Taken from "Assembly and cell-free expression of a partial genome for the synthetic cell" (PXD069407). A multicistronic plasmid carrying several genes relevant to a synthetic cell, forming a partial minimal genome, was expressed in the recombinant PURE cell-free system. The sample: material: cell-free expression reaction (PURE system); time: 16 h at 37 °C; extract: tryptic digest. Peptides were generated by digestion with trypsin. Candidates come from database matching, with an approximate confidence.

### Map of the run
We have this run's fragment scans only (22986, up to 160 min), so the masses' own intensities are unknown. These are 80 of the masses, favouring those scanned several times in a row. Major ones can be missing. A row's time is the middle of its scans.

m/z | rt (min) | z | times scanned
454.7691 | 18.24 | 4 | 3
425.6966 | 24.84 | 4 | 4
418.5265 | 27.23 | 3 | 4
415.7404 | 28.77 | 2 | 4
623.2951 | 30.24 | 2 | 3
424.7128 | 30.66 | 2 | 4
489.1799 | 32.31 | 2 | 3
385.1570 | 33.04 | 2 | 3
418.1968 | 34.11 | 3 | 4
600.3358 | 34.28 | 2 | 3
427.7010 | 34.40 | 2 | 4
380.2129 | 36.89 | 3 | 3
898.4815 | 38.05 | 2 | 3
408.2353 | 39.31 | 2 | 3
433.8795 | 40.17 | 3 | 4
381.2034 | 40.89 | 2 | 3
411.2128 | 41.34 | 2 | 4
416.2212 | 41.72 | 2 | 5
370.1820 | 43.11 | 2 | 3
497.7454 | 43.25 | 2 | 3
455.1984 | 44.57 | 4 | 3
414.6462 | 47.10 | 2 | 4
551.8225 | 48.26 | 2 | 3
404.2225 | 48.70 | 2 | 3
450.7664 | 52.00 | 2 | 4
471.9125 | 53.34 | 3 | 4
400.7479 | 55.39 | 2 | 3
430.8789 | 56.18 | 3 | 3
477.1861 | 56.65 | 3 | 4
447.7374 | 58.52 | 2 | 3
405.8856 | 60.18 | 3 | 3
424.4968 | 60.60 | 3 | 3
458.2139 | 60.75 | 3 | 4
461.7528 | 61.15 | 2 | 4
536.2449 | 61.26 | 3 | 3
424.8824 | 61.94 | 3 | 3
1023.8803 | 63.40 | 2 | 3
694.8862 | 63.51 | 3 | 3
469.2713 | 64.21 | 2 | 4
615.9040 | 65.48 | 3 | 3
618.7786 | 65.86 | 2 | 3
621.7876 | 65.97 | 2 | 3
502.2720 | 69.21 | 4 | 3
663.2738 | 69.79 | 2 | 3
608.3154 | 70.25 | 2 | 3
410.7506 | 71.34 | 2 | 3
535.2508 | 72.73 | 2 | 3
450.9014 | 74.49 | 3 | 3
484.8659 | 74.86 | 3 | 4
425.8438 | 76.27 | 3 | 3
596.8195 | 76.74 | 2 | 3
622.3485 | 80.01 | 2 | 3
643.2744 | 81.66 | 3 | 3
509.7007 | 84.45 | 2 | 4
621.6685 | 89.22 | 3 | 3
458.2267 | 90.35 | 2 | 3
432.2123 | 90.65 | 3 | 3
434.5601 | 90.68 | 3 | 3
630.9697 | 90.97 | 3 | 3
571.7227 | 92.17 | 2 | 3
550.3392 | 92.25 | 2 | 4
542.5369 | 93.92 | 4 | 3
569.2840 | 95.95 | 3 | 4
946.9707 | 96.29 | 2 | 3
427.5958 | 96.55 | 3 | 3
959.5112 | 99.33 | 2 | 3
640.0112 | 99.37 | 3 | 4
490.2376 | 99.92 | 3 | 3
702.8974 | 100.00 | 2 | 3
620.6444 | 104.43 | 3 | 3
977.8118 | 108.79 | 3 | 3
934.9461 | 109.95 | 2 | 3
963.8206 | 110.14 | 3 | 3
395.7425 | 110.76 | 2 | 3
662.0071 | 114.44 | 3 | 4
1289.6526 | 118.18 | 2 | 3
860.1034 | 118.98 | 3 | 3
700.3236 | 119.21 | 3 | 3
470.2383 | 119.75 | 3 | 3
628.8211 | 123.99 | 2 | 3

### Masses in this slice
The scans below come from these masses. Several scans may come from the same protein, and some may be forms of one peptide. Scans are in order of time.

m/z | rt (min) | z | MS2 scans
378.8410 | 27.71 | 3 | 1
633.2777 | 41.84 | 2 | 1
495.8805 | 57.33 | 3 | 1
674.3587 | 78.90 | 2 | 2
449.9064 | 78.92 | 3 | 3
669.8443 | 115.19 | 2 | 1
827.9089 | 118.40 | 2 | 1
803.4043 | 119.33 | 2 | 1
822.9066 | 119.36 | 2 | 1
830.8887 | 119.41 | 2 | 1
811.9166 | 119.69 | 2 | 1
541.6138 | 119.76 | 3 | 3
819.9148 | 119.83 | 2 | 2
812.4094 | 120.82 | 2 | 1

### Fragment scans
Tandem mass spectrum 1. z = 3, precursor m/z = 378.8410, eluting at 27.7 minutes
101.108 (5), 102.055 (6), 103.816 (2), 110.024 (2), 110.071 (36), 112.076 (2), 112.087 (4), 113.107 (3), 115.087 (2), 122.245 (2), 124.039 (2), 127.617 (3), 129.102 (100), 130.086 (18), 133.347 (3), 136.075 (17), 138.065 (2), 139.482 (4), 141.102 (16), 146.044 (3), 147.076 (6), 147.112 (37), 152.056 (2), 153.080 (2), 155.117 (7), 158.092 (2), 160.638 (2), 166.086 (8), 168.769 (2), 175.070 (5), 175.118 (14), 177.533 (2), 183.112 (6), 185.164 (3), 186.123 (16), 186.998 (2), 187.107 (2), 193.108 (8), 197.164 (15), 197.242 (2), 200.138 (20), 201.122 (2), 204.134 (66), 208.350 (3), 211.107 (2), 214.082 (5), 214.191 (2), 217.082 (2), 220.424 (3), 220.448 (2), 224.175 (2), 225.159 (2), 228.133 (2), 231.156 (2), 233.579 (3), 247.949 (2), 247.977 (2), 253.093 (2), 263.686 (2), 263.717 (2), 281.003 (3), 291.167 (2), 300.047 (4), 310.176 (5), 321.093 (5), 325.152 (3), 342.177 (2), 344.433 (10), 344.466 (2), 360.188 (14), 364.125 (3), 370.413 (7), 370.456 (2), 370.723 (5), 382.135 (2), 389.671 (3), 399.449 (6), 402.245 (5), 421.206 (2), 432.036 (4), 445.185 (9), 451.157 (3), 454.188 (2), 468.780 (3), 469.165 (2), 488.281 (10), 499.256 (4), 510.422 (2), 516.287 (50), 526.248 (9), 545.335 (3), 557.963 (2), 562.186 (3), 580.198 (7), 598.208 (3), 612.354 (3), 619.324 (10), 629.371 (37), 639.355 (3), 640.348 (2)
Suggested sequence: NIEDHSEYK - 0.98
Fragment assignments: y1-18 (129.102), y1 (147.112), immonium H (110.071), a2 (200.138), y1-17 (130.086), immonium Y (136.075), y4 (526.248), y7-18^2+ (445.185), immonium E (102.055), y2-17^2+ (147.076), y2 (310.176), immonium K (101.108), y6^2+ (389.671), EDH-18 internal (364.125), EDHS internal (469.165), y7^2+ (454.188), b2 (228.133), y3-18 (421.206), EDH internal (382.135), b2-17 (211.107)

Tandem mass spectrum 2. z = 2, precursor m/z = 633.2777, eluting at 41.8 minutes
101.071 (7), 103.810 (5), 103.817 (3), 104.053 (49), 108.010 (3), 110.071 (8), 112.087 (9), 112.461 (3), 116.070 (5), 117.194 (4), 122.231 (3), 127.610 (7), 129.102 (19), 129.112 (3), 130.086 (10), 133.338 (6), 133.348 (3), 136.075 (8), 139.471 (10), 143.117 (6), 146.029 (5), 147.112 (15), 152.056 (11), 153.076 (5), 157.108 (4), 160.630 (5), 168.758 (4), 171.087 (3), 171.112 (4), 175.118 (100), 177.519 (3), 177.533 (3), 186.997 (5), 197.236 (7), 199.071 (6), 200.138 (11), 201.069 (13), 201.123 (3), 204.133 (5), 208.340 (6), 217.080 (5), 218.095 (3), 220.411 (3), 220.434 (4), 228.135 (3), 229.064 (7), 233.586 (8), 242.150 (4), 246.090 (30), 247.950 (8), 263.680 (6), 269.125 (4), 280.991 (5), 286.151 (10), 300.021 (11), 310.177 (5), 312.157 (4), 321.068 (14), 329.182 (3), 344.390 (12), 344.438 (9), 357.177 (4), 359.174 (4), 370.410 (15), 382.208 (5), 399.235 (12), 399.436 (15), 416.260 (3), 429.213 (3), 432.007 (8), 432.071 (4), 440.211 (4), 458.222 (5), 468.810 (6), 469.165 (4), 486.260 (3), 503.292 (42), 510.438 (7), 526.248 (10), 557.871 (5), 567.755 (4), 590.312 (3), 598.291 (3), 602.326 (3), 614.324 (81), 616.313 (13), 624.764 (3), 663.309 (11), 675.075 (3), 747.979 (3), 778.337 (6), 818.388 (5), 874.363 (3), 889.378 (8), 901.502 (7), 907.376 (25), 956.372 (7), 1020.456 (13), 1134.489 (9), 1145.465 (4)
Against scan 1, this peptide measures about 131.04 Da heavier. Recurring here: scan 1's y1, y2 and y4. Moved by the same mass: scan 1's b2 to 359.174 (b3 here).
Suggested sequence: MNIEDHSEYK - 0.99
Fragment assignments: immonium M (104.053), b2 (246.090), y7 (907.376), y1-18 (129.102), y1 (147.112), y8 (1020.456), y5 (663.309), y1-17 (130.086), y4 (526.248), y9 (1134.489), immonium Y (136.075), y7-18 (889.378), immonium H (110.071), b8 (956.372), b2-17 (229.064), y6 (778.337), y2 (310.177), EDHS internal (469.165), NIE internal (357.177), y9^2+ (567.755), b3 (359.174), a2 (218.095), precursor-17^2+ (624.764)

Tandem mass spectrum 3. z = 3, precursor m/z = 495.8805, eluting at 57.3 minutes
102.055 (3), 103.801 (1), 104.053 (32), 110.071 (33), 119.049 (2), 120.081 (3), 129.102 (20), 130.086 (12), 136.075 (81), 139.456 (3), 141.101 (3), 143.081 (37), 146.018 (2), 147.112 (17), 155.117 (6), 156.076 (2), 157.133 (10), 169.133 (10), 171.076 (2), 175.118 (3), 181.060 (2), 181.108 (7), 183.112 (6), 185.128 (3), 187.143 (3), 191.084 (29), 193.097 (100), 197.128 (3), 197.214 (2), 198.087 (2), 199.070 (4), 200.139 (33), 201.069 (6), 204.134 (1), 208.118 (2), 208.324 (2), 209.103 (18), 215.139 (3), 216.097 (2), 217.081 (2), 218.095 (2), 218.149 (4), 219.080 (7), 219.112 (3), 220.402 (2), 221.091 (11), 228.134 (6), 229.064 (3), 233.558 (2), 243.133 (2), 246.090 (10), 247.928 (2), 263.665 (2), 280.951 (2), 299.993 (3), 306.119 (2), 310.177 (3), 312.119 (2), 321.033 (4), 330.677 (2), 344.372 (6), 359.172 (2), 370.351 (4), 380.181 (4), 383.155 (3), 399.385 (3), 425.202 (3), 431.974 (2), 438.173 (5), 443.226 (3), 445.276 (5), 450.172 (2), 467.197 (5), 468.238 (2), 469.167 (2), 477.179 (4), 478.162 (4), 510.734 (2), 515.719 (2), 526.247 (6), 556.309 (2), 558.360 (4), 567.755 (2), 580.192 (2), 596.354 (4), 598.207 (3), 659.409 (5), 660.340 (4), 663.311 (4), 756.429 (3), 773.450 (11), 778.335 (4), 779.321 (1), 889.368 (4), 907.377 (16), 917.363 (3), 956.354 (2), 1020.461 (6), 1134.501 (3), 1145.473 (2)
Against scan 2, this peptide measures about 220.08 Da heavier. Recurring here: that scan's y2, y4, y5, y6, y7, y8, y9 and y9^2+.
Suggested sequence: GYMNIEDHSEYK - 0.99
Fragment assignments: a2 (193.097), immonium Y (136.075), NI-28 internal (200.139), immonium H (110.071), immonium M (104.053), y1-18 (129.102), y1 (147.112), y7 (907.377), y1-17 (130.086), b2 (221.091), MN internal (246.090), y8 (1020.461), y4 (526.247), NI internal (228.134), y5 (663.311), y7-18 (889.368), y6 (778.335), SE-18 internal (199.070), y9 (1134.501), y2 (310.177), immonium E (102.055), IE-28 internal (215.139), y9^2+ (567.755), y8^2+ (510.734), SE internal (217.081), EDHS internal (469.167), MNI internal (359.172), MN-28 internal (218.095), IE internal (243.133)

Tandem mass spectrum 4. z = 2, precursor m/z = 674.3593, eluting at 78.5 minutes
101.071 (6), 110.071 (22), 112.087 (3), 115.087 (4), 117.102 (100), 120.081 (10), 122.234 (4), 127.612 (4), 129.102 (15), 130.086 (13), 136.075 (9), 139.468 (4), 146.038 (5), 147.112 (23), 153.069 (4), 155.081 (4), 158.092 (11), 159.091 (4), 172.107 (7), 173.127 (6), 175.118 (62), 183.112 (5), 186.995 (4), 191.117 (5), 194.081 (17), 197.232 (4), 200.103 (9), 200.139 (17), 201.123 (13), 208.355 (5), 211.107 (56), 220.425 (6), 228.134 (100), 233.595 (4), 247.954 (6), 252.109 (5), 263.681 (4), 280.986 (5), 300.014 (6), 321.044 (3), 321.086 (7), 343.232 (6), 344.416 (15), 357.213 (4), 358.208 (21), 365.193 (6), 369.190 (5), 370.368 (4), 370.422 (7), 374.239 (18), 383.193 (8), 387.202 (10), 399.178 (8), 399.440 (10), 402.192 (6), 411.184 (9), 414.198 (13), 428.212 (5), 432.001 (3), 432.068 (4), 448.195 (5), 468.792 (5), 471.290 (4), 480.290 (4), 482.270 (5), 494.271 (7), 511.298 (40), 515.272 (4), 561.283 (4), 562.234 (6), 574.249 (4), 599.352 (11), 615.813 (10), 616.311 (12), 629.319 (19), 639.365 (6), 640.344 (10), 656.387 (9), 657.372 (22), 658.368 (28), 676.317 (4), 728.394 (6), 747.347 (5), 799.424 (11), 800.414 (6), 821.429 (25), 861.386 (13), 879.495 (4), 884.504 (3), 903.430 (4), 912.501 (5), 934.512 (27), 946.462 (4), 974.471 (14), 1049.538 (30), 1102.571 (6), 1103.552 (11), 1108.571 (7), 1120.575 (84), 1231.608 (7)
Suggested sequence: VQADLYFHNLK - 0.99
Fragment assignments: b2 (228.134), y9 (1120.575), b2-17 (211.107), y4 (511.298), y8 (1049.538), y5 (658.368), y7 (934.512), y6 (821.429), y1 (147.112), immonium H (110.071), y3 (374.239), a2 (200.139), y1-18 (129.102), b8 (974.471), b4 (414.198), y1-17 (130.086), y10-17^2+ (616.311), y9-17 (1103.552), immonium F (120.081), y10-18^2+ (615.813), immonium Y (136.075), QA internal (200.103), FHN internal (399.178), y4-17 (494.271), y10-17 (1231.608), QA-28 internal (172.107), y9-18 (1102.571), HNL internal (365.193), immonium Q (101.071), HN internal (252.109), QADL internal (428.212), YFH internal (448.195), LYFH internal (561.283), y3-17 (357.213)

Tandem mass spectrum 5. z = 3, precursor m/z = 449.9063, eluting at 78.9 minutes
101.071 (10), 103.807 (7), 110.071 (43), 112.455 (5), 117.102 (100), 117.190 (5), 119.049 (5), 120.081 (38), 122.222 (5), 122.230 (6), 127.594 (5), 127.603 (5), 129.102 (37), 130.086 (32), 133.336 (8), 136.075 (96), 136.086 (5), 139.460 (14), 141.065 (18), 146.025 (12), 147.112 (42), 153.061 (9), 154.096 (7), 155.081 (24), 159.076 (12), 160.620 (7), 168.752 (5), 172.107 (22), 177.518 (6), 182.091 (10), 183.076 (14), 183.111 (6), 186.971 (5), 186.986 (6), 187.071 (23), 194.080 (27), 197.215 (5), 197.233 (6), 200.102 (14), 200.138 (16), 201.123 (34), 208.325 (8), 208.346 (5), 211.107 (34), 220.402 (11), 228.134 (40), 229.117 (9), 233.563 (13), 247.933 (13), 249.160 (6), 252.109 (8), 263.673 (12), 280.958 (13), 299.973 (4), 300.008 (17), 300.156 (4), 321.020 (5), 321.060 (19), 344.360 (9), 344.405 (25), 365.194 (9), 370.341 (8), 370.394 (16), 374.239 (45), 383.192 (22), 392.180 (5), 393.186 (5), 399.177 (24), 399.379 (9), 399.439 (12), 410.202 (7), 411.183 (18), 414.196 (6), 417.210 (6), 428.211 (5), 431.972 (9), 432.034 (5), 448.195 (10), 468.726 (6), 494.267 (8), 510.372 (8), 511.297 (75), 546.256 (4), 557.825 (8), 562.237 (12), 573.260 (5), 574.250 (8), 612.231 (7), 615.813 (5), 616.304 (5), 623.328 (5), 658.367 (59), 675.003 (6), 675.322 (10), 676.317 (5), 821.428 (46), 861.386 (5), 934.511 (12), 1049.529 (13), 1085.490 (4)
Same neutral mass as scan 4, in a different charge state and at about the same time. Recurring here: that scan's b4, y1, y3, y4, y5, y6, y7 and y8.
Suggested sequence: VQADLYFHNLK - 0.99
Fragment assignments: immonium Y (136.075), y4 (511.297), y5 (658.367), y6 (821.428), y3 (374.239), immonium H (110.071), y1 (147.112), b2 (228.134), immonium F (120.081), y1-18 (129.102), b2-17 (211.107), y1-17 (130.086), FHN internal (399.177), a2 (200.138), y8 (1049.529), YFHN internal (562.237), y7 (934.511), YFH internal (448.195), immonium Q (101.071), HNL internal (365.194), y4-17 (494.267), b4 (414.196), y10-17^2+ (616.304), QADL internal (428.211), y10-18^2+ (615.813), DLY internal (392.180), ADL internal (300.156)

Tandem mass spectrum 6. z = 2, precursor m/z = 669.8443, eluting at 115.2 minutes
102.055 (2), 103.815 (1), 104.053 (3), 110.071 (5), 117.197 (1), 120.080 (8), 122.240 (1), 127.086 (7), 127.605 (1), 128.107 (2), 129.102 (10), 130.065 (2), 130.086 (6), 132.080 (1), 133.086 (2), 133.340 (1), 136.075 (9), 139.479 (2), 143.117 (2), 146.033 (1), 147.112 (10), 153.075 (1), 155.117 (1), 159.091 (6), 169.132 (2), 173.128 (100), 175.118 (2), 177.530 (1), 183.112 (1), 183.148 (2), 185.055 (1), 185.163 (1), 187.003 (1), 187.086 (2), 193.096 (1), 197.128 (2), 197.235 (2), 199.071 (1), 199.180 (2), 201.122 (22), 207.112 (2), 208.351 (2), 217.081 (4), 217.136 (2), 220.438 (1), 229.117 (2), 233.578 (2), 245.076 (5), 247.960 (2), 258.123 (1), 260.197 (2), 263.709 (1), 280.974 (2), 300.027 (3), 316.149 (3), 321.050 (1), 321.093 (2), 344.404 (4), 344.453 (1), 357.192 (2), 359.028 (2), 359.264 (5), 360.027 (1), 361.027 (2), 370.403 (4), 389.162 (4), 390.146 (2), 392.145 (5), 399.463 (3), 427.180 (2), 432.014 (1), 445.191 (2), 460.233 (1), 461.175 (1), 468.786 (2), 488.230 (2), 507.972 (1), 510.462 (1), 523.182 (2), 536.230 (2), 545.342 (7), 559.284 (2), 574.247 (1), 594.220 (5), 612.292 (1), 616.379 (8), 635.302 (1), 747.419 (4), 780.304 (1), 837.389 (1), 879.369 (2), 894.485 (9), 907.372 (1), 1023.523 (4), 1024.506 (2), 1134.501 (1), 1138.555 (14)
Suggested sequence: SLDEFMAWVLK - 0.99
Fragment assignments: a2 (173.128), b2 (201.122), y9 (1138.555), y1 (147.112), y1-18 (129.102), y7 (894.485), immonium F (120.080), y5 (616.379), y4 (545.342), immonium W (159.091), y1-17 (130.086), DE internal (245.076), DEF internal (392.145), y3 (359.264), y8 (1023.523), DE-28 internal (217.081), y6 (747.419), MAW internal (389.162), immonium M (104.053), b3 (316.149), y2 (260.197), AWV internal (357.192), immonium E (102.055), LD internal (229.117), b4 (445.191), MAWV internal (488.230), b4-18 (427.180), DEFM internal (523.182), FMAW internal (536.230), b5-18 (574.247), b2-18 (183.112), AW internal (258.123)

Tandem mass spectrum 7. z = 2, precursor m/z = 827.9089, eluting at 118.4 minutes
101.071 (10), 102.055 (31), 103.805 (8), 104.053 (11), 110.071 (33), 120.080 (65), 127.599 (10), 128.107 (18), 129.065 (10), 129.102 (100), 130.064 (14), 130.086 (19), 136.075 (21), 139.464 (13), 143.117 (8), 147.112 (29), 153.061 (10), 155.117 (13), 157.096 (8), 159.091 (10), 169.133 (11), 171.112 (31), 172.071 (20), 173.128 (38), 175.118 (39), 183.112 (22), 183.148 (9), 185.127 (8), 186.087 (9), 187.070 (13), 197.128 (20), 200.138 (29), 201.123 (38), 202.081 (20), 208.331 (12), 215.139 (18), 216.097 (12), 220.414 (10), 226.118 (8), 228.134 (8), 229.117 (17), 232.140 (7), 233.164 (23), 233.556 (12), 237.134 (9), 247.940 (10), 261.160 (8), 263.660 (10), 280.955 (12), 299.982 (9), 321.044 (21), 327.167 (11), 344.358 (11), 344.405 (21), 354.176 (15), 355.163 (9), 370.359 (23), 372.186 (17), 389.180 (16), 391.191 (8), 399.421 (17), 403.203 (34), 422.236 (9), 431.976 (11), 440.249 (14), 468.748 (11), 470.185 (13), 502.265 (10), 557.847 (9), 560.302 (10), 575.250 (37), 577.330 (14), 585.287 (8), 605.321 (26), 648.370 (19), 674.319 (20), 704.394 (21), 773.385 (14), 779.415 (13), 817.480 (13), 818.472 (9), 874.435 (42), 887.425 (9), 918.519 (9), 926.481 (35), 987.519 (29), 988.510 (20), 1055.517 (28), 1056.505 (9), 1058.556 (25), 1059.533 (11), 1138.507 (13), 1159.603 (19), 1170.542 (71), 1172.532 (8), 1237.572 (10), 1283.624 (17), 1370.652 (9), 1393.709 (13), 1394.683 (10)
Suggested sequence: IGNSLDEFMAW[Dioxidation]VLK - 0.85
Fragment assignments: y1-18 (129.102), y9 (1170.542), immonium F (120.080), y7 (926.481), b2 (171.112), immonium E (102.055), y1 (147.112), y8 (1055.517), y5 (648.370), y1-17 (130.086), y10 (1283.624), b4 (372.186), AW[Dioxidation]V internal (389.180), b4-18 (354.176), y4 (577.330), y6 (779.415), immonium M (104.053), y4-17 (560.302), AW[Dioxidation]VL internal (502.265), immonium W (159.091), y11 (1370.652), b4-17 (355.163), a2 (143.117)

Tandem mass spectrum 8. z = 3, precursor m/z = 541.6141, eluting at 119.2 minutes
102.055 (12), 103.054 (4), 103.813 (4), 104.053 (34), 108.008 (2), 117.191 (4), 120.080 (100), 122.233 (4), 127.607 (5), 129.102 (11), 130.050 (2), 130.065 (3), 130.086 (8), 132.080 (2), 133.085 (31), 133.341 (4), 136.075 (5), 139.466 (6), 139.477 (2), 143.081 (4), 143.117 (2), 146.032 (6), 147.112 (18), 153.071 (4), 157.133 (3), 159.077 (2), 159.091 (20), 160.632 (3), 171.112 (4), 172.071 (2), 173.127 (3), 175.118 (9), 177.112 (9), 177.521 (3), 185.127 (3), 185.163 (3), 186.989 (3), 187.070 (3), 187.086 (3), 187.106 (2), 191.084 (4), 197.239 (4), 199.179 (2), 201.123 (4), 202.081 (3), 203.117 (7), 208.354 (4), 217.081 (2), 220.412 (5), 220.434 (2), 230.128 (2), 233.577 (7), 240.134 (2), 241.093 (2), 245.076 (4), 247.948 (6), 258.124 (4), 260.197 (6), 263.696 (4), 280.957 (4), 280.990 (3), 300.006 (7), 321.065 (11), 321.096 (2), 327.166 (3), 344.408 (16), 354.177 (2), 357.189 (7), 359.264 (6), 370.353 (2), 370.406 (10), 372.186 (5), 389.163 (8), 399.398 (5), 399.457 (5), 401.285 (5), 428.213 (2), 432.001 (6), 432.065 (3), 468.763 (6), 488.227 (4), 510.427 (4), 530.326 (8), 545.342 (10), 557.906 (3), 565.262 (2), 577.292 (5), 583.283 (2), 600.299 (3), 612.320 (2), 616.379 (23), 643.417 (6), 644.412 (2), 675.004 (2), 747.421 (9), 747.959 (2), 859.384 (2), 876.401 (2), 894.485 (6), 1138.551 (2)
Compared with scan 7, this peptide measures about 31.98 Da lighter. The peaks in common include scan 7's b2, b4 and y1. Shifted by that mass: that scan's y4 to 545.342, y5 to 616.379, y6 to 747.421, y7 to 894.485, y9 to 1138.551.
Suggested sequence: IGNSLDEFMAWVLK - 0.99
Fragment assignments: immonium F (120.080), immonium M (104.053), y5 (616.379), immonium W (159.091), y1 (147.112), immonium E (102.055), y1-18 (129.102), y4 (545.342), y6 (747.421), y1-17 (130.086), MAW internal (389.163), AWV internal (357.189), y7 (894.485), y3 (359.264), y2 (260.197), b4 (372.186), SL internal (201.123), b2 (171.112), MAWV internal (488.227), AW internal (258.124), DE internal (245.076), NS internal (202.081), SL-28 internal (173.127), b6 (600.299), b8 (876.401), a2 (143.117), b4-18 (354.177), y9 (1138.551), b8-17 (859.384), DE-28 internal (217.081), GN internal (172.071), AW-28 internal (230.128)

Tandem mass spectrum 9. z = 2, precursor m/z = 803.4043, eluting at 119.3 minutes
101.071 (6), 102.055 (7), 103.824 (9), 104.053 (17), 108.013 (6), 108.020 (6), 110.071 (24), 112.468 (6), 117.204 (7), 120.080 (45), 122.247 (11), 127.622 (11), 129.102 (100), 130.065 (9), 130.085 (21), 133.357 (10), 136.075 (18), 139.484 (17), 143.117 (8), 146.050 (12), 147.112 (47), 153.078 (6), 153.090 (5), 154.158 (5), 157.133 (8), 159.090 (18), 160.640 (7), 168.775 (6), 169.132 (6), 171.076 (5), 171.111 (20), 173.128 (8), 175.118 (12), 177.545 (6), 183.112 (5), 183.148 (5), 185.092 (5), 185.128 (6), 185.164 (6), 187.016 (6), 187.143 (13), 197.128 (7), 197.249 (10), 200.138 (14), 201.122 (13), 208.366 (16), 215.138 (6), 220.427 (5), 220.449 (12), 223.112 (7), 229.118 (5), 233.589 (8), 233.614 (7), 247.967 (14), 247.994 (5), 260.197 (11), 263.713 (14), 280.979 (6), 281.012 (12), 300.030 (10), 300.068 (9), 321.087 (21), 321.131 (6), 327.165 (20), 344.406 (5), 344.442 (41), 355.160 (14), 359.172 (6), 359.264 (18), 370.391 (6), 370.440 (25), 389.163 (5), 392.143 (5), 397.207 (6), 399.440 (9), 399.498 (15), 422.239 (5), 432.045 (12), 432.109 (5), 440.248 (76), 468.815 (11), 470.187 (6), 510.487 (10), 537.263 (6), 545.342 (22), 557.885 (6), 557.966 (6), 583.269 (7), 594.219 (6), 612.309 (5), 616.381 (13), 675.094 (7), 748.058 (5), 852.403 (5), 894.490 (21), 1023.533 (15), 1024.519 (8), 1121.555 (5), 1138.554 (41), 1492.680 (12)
Against scan 8, the neutral mass is about 17.03 Da lighter. Recurring here: that scan's b2, y1, y2, y3, y4, y5, y7 and y9. Moved by the same mass: that scan's b4 to 355.160, b6 to 583.269.
Suggested sequence: IGN[Ammonia-loss]SLDEFMAWVLK - 0.70
Fragment assignments: y1-18 (129.102), y1 (147.112), immonium F (120.080), y9 (1138.554), y4 (545.342), y7 (894.490), y1-17 (130.085), a4 (327.165), b2 (171.111), immonium W (159.090), y3 (359.264), immonium M (104.053), y8 (1023.533), b4 (355.160), y5 (616.381), y2 (260.197), a2 (143.117), immonium E (102.055), b6 (583.269), DEF internal (392.143), MAW internal (389.163)

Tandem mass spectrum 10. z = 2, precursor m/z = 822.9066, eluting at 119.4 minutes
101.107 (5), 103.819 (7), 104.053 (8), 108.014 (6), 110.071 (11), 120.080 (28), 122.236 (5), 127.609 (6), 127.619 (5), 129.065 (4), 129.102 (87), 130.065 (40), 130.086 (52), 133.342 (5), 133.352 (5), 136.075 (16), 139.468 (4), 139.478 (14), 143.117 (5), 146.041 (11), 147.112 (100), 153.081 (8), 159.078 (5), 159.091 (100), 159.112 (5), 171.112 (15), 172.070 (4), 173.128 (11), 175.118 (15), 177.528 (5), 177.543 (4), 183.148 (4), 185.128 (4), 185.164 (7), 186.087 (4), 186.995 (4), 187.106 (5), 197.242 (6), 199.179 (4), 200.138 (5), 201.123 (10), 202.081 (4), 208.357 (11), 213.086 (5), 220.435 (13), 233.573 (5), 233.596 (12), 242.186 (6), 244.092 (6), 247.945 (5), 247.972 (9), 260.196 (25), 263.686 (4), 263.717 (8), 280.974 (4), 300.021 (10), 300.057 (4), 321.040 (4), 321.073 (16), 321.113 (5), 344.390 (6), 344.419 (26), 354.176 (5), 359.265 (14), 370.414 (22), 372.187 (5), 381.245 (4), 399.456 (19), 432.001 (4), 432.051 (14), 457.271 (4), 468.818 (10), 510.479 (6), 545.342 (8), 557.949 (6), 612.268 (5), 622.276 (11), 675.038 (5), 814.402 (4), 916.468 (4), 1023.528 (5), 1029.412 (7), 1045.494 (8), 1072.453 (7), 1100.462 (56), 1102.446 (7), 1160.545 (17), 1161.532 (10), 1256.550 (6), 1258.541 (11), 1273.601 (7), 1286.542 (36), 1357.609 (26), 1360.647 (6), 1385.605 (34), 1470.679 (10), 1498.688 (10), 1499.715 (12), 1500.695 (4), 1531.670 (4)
Compared with scan 8, this peptide measures about 21.98 Da heavier. Recurring here: scan 8's b2, b4, y1, y2, y3 and y4. Moved by the same mass: that scan's b6 to 622.276, y9 to 1160.545.
Suggested sequence: IGNSLDEFMAWVLK, carrying a sodium ion in place of a proton (+21.982 Da) at an undetermined site - 0.90
Fragment assignments: immonium W (159.091), y1 (147.112), y1-18 (129.102), b10 (1100.462), y1-17 (130.086), b11 (1286.542), b12 (1385.605), immonium F (120.080), a12 (1357.609), y2 (260.196), y9 (1160.545), b2 (171.112), y3 (359.265), b6 (622.276), a11 (1258.541), SL-28 internal (173.128), b13 (1498.688), SL internal (201.123), immonium M (104.053), y4 (545.342), y10 (1273.601), b9 (1029.412), y2-18 (242.186), y11 (1360.647), b4 (372.187), b4-18 (354.176), y8 (1023.528), a2 (143.117), immonium K (101.107), precursor-17^2+ (814.402), NS internal (202.081), GN internal (172.070)

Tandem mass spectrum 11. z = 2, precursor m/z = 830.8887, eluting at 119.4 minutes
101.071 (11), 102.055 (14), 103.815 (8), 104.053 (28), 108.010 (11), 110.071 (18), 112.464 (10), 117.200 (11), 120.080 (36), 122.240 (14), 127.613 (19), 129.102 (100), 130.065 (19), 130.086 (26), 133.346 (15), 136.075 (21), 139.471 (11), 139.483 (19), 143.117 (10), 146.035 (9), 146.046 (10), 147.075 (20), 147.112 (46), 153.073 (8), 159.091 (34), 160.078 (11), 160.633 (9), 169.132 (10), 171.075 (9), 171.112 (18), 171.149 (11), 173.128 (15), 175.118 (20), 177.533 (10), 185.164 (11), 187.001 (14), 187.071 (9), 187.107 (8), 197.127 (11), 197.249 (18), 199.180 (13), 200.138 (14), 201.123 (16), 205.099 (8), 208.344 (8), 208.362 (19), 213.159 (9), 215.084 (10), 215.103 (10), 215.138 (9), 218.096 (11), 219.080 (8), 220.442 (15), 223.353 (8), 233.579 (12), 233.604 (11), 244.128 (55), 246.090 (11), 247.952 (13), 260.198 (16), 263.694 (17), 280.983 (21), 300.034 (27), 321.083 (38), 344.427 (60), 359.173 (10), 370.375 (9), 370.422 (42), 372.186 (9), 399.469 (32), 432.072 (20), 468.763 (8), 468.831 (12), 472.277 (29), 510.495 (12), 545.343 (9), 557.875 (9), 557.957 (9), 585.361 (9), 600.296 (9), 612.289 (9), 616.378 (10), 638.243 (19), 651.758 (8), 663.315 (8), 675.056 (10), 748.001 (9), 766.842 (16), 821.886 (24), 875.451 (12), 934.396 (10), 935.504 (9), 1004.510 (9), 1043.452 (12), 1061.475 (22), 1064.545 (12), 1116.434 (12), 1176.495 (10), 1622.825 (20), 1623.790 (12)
Compared with scan 8, this peptide measures about 37.94 Da heavier. Shared peaks include that scan's b2, b4, b6, y1, y2, y4 and y5. Moved by the same mass: scan 8's y9 to 1176.495.
Suggested sequence: IGNSLDEFMAWVLK and a calcium ion in place of two protons (+37.947 Da), position not fixed by the fragments - 0.75
Fragment assignments: y1-18 (129.102), y1 (147.112), immonium F (120.080), immonium W (159.091), immonium M (104.053), y1-17 (130.086), precursor-18^2+ (821.886), y8 (1061.475), b2 (171.112), y2 (260.198), b10 (1116.434), a2 (143.117), y9 (1176.495), y5 (616.378), b6 (600.296), y4 (545.343), b4 (372.186)

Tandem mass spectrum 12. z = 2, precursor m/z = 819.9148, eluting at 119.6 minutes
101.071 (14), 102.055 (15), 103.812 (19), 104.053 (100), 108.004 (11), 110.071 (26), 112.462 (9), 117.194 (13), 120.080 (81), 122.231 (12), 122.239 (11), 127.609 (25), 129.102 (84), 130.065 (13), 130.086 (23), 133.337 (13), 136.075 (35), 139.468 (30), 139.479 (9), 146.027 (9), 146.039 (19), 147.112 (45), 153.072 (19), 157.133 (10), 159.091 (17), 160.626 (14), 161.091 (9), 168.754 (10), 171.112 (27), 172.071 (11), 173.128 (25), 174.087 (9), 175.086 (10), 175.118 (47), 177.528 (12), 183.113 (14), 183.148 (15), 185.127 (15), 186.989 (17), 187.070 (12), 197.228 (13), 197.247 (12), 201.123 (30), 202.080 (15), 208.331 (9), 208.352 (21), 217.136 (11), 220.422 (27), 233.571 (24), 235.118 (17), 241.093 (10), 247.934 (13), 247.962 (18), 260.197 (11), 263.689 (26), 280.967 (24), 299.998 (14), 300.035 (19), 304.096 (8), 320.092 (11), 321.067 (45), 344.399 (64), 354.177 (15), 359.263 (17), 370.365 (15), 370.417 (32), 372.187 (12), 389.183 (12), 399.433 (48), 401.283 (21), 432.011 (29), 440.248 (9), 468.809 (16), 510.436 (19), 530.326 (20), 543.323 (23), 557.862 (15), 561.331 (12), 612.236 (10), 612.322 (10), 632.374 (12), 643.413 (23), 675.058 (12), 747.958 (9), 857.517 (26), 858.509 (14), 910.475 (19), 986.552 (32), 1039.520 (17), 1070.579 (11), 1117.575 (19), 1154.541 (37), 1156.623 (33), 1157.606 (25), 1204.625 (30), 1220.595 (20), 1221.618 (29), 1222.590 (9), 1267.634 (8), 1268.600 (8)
Compared with scan 8, the neutral mass is about 15.99 Da heavier. Shared peaks include scan 8's b2, b4, y1, y2 and y3. Moved by the same mass: that scan's y4 to 561.331, y5 to 632.374, y7 to 910.475, y9 to 1154.541.
Suggested sequence: IGNSLDEFMAW[Oxidation]VLK - 0.70; IGNSLDEFM[Oxidation]AWVLK - 0.30
Fragment assignments, taking the likeliest candidate: immonium M (104.053), y1-18 (129.102), immonium F (120.080), y1 (147.112), y9 (1154.541), b2 (171.112), y4-18 (543.323), y1-17 (130.086), y7 (910.475), y3 (359.263), y8 (1039.520), immonium W (159.091), immonium E (102.055), b4-18 (354.177), b4 (372.187), y4 (561.331), y5 (632.374), y2 (260.197), y10 (1267.634)
Another precursor seems to contribute: GDM[Oxidation]LSMEDVLEILR/2 at m/z 818.90, with y1 (175.118), b3 (320.092), y3 (401.283), y4 (530.326), y5 (643.413), y8 (986.552), y10 (1204.625)

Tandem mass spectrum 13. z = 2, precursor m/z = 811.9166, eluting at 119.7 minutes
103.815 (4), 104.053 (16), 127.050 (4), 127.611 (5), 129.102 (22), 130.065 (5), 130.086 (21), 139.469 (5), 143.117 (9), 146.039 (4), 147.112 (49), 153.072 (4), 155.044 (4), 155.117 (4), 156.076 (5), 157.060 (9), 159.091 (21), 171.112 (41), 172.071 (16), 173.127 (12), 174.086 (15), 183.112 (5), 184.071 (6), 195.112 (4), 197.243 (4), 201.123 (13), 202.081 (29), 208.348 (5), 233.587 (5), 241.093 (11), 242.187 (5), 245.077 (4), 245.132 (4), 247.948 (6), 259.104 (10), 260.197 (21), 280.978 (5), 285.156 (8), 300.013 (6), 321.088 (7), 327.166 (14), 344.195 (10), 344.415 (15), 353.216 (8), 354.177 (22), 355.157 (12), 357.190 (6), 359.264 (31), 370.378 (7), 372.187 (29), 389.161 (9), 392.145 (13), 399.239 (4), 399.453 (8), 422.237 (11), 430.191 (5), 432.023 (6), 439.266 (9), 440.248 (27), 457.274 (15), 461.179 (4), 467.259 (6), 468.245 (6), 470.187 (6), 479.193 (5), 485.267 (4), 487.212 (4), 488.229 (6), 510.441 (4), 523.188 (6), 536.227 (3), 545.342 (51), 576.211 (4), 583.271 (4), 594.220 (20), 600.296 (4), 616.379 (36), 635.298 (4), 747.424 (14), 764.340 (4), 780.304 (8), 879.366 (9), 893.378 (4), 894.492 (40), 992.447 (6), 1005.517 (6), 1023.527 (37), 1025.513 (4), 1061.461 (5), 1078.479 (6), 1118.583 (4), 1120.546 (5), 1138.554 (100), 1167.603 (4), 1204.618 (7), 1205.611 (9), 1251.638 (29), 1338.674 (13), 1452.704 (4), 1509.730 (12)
The same neutral mass as scan 8, at another charge and at about the same time. Shared peaks include that scan's y1, y2, y3, y4, y5, y6, y7 and y9.
Suggested sequence: IGNSLDEFMAWVLK - 0.99
Fragment assignments: y9 (1138.554), y4 (545.342), y1 (147.112), b2 (171.112), y7 (894.492), y8 (1023.527), y5 (616.379), y3 (359.264), b4 (372.187), NS internal (202.081), y10 (1251.638), b4-18 (354.177), y1-18 (129.102), y2 (260.197), immonium W (159.091), y1-17 (130.086), GN internal (172.071), immonium M (104.053), a5 (457.274), NS-28 internal (174.086), y6 (747.424), DEF internal (392.145), SL internal (201.123), y11 (1338.674), SL-28 internal (173.127), y13 (1509.730), b4-17 (355.157), GNS-18 internal (241.093), GNS internal (259.104), MAW internal (389.161), a2 (143.117), b3 (285.156), NS-18 internal (184.071), b5-18 (467.259), AWV internal (357.190), y8-18 (1005.517), b10 (1078.479), MAWV internal (488.229), b5-17 (468.245), EFMA internal (479.193), NSLD internal (430.191), b10-17 (1061.461), y9-18 (1120.546), y2-18 (242.187), SL-18 internal (183.112), WVL internal (399.239), b6-17 (583.271), b5 (485.267), y12 (1452.704), b6 (600.296), DE internal (245.077), FMAW internal (536.227)

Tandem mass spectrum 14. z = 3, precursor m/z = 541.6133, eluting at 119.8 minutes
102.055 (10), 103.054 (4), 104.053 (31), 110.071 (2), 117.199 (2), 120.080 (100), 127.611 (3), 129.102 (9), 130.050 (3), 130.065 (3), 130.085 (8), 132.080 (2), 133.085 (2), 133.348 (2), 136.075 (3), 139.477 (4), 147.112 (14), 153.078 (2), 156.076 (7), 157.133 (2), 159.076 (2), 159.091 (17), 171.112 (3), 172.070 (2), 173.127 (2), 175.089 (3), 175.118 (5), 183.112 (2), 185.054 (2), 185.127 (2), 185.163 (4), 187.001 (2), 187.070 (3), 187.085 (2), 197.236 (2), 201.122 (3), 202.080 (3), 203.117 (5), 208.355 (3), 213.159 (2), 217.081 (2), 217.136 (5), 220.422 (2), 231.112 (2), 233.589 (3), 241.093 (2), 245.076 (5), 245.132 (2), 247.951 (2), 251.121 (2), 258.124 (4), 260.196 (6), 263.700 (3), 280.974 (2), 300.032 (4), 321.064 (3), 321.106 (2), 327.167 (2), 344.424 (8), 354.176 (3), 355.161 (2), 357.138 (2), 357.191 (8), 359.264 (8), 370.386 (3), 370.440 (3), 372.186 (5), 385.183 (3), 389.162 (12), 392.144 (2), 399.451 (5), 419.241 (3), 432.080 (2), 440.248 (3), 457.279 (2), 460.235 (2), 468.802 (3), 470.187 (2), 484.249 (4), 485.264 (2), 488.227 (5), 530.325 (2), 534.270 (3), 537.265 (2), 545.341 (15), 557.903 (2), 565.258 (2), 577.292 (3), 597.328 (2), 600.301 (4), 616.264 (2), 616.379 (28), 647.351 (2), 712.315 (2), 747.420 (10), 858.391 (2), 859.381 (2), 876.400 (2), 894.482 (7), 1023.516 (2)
Same neutral mass as scan 13, at another charge and at about the same time. Shared peaks include that scan's b6, y1, y2, y3, y4, y5, y6 and y7.
Suggested sequence: IGNSLDEFMAWVLK - 0.99
Fragment assignments: immonium F (120.080), immonium M (104.053), y5 (616.379), immonium W (159.091), y4 (545.341), y1 (147.112), MAW internal (389.162), immonium E (102.055), y6 (747.420), y1-18 (129.102), y3 (359.264), AWV internal (357.191), y1-17 (130.085), y7 (894.482), y2 (260.196), b4 (372.186), MAWV internal (488.227), DE internal (245.076), AW internal (258.124), VL-28 internal (185.163), b6 (600.301), SL internal (201.122), NS internal (202.080), b4-18 (354.176), b2 (171.112), SL-28 internal (173.127), VL internal (213.159), b4-17 (355.161), SL-18 internal (183.112), b8 (876.400), b8-18 (858.391), DE-28 internal (217.081), b5 (485.264), b8-17 (859.381), b7-17 (712.315), GN internal (172.070), DEF internal (392.144)

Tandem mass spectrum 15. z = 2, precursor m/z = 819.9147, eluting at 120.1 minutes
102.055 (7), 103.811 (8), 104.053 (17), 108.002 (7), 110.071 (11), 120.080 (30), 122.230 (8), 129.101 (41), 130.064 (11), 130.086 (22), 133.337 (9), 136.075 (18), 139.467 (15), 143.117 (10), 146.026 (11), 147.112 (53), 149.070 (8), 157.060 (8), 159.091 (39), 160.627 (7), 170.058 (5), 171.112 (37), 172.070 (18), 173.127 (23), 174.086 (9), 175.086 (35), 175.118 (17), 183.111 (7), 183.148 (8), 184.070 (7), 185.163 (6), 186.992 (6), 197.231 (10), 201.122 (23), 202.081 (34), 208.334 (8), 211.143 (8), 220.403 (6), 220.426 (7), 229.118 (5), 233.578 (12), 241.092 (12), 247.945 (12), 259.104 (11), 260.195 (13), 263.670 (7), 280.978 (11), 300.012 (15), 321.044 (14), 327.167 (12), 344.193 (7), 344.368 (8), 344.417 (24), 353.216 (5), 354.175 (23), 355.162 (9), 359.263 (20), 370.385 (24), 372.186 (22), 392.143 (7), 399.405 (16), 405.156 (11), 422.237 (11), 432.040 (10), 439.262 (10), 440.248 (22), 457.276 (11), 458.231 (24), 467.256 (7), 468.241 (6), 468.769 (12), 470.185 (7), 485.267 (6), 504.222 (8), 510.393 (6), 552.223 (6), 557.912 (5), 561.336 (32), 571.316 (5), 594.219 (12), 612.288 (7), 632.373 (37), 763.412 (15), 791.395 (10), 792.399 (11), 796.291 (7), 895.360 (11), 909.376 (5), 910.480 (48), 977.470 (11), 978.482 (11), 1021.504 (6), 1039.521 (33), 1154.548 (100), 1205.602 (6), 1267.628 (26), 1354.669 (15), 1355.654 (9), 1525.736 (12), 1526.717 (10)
Relative to scan 8, the neutral mass is about 15.99 Da heavier. Recurring here: scan 8's b2, b4, y1, y2 and y3. Moved by the same mass: scan 8's y4 to 561.336, y5 to 632.373, y6 to 763.412, y7 to 910.480, y9 to 1154.548.
Suggested sequence: IGNSLDEFMAW[Oxidation]VLK - 0.98
Fragment assignments: y9 (1154.548), y1 (147.112), y7 (910.480), y1-18 (129.101), immonium W (159.091), b2 (171.112), y5 (632.373), NS internal (202.081), y8 (1039.521), y4 (561.336), immonium F (120.080), y10 (1267.628), b4-18 (354.175), SL internal (201.122), SL-28 internal (173.127), b4 (372.186), y1-17 (130.086), y3 (359.263), GN internal (172.070), immonium M (104.053), y6 (763.412), y11 (1354.669), y2 (260.195), y13 (1525.736), GNS-18 internal (241.092), a5 (457.276), MAW[Oxidation] internal (405.156), GNS internal (259.104), a2 (143.117), NS-28 internal (174.086), b4-17 (355.162), MAW[Oxidation]V internal (504.222), NS-18 internal (184.070), immonium E (102.055), SL-18 internal (183.111), DEF internal (392.143), b5-18 (467.256), a4 (344.193), y8-18 (1021.504), b5-17 (468.241), FMAW[Oxidation] internal (552.223), b5 (485.267), LD internal (229.118)

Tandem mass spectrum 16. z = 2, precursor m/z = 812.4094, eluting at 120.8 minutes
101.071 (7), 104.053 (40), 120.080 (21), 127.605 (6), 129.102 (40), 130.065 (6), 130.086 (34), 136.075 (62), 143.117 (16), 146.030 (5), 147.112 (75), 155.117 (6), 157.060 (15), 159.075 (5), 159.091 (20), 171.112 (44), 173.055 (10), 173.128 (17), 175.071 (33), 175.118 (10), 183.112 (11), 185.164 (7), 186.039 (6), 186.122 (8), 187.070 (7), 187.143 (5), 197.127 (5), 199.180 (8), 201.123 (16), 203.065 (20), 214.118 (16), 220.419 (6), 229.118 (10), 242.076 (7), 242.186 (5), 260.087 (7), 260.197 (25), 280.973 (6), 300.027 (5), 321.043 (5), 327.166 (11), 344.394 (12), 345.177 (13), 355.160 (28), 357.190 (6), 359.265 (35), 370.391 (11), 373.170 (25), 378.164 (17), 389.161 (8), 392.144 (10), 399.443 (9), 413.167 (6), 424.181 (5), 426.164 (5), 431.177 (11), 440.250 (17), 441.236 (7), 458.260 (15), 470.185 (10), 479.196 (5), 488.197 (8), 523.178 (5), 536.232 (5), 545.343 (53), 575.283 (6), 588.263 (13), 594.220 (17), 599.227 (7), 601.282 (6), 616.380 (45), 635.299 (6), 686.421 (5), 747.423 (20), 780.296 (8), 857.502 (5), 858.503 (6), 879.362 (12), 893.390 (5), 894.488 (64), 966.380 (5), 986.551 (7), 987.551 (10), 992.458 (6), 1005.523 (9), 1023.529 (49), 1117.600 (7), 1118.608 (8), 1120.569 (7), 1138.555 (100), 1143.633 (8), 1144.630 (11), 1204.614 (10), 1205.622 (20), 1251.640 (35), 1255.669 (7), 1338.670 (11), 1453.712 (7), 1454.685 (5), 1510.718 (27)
Against scan 8, this peptide measures about 0.98 Da heavier. Shared peaks include that scan's y1, y2, y3, y4, y5, y6, y7 and y9. Moved by the same mass: scan 8's b4 to 373.170, b6 to 601.282.
Suggested sequence: IGN[Deamidated]SLDEFMAWVLK - 0.99
Fragment assignments: y9 (1138.555), y1 (147.112), y7 (894.488), y4 (545.343), y8 (1023.529), y5 (616.380), b2 (171.112), y1-18 (129.102), immonium M (104.053), y3 (359.265), y10 (1251.640), y1-17 (130.086), N[Deamidated]S-28 internal (175.071), b4-18 (355.160), y13 (1510.718), b4 (373.170), y2 (260.197), immonium F (120.080), y6 (747.423), immonium W (159.091), N[Deamidated]S internal (203.065), SL-28 internal (173.128), a2 (143.117), SL internal (201.123), a4 (345.177), SL-18 internal (183.112), y11 (1338.670), N[Deamidated]SLD internal (431.177), LD internal (229.118), DEF internal (392.144), GN[Deamidated] internal (173.055), y8-18 (1005.523), MAW internal (389.161), GN[Deamidated]S-18 internal (242.076), y12 (1453.712), GN[Deamidated]S internal (260.087), AWV internal (357.190), b6 (601.282), FMAW internal (536.232), EFMA internal (479.196), y2-18 (242.186)

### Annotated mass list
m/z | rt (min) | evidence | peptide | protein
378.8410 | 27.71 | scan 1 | NIEDHSEYK | DNA polymerase (P03680)
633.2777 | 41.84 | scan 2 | MNIEDHSEYK | DNA polymerase (P03680)
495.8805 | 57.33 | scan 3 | GYMNIEDHSEYK | DNA polymerase (P03680)
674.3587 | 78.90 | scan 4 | VQADLYFHNLK | DNA polymerase (P03680)
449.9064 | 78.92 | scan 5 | VQADLYFHNLK | DNA polymerase (P03680)
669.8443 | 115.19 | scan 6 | SLDEFMAWVLK | DNA polymerase (P03680)
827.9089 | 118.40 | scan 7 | IGNSLDEFMAW[Dioxidation]VLK | DNA polymerase (P03680)
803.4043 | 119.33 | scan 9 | IGN[Ammonia-loss]SLDEFMAWVLK (uncertain) | DNA polymerase (P03680), if the peptide is right
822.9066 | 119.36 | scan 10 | IGNSLDEFMAWVLK plus a sodium ion in place of a proton (+21.982 Da), site not determined | DNA polymerase (P03680)
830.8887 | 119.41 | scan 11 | IGNSLDEFMAWVLK and a calcium ion in place of two protons (+37.947 Da), position not fixed by the fragments (uncertain) | DNA polymerase (P03680), if the peptide is right
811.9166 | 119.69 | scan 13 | IGNSLDEFMAWVLK | DNA polymerase (P03680)
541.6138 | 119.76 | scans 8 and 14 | IGNSLDEFMAWVLK | DNA polymerase (P03680)
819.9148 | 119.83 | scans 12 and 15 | IGNSLDEFMAW[Oxidation]VLK | DNA polymerase (P03680)
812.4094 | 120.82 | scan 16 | IGN[Deamidated]SLDEFMAWVLK | DNA polymerase (P03680)

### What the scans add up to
- Scans 1, 2, 3, 4, 5, 6, 7, 8, 10, 12, 13, 14, 15 and 16: 6 peptides of DNA polymerase (2, P03680, Bacillus phage phi29). These scans cover residues 28-64 of its 575 residues. Scans 9 and 11 may belong here too.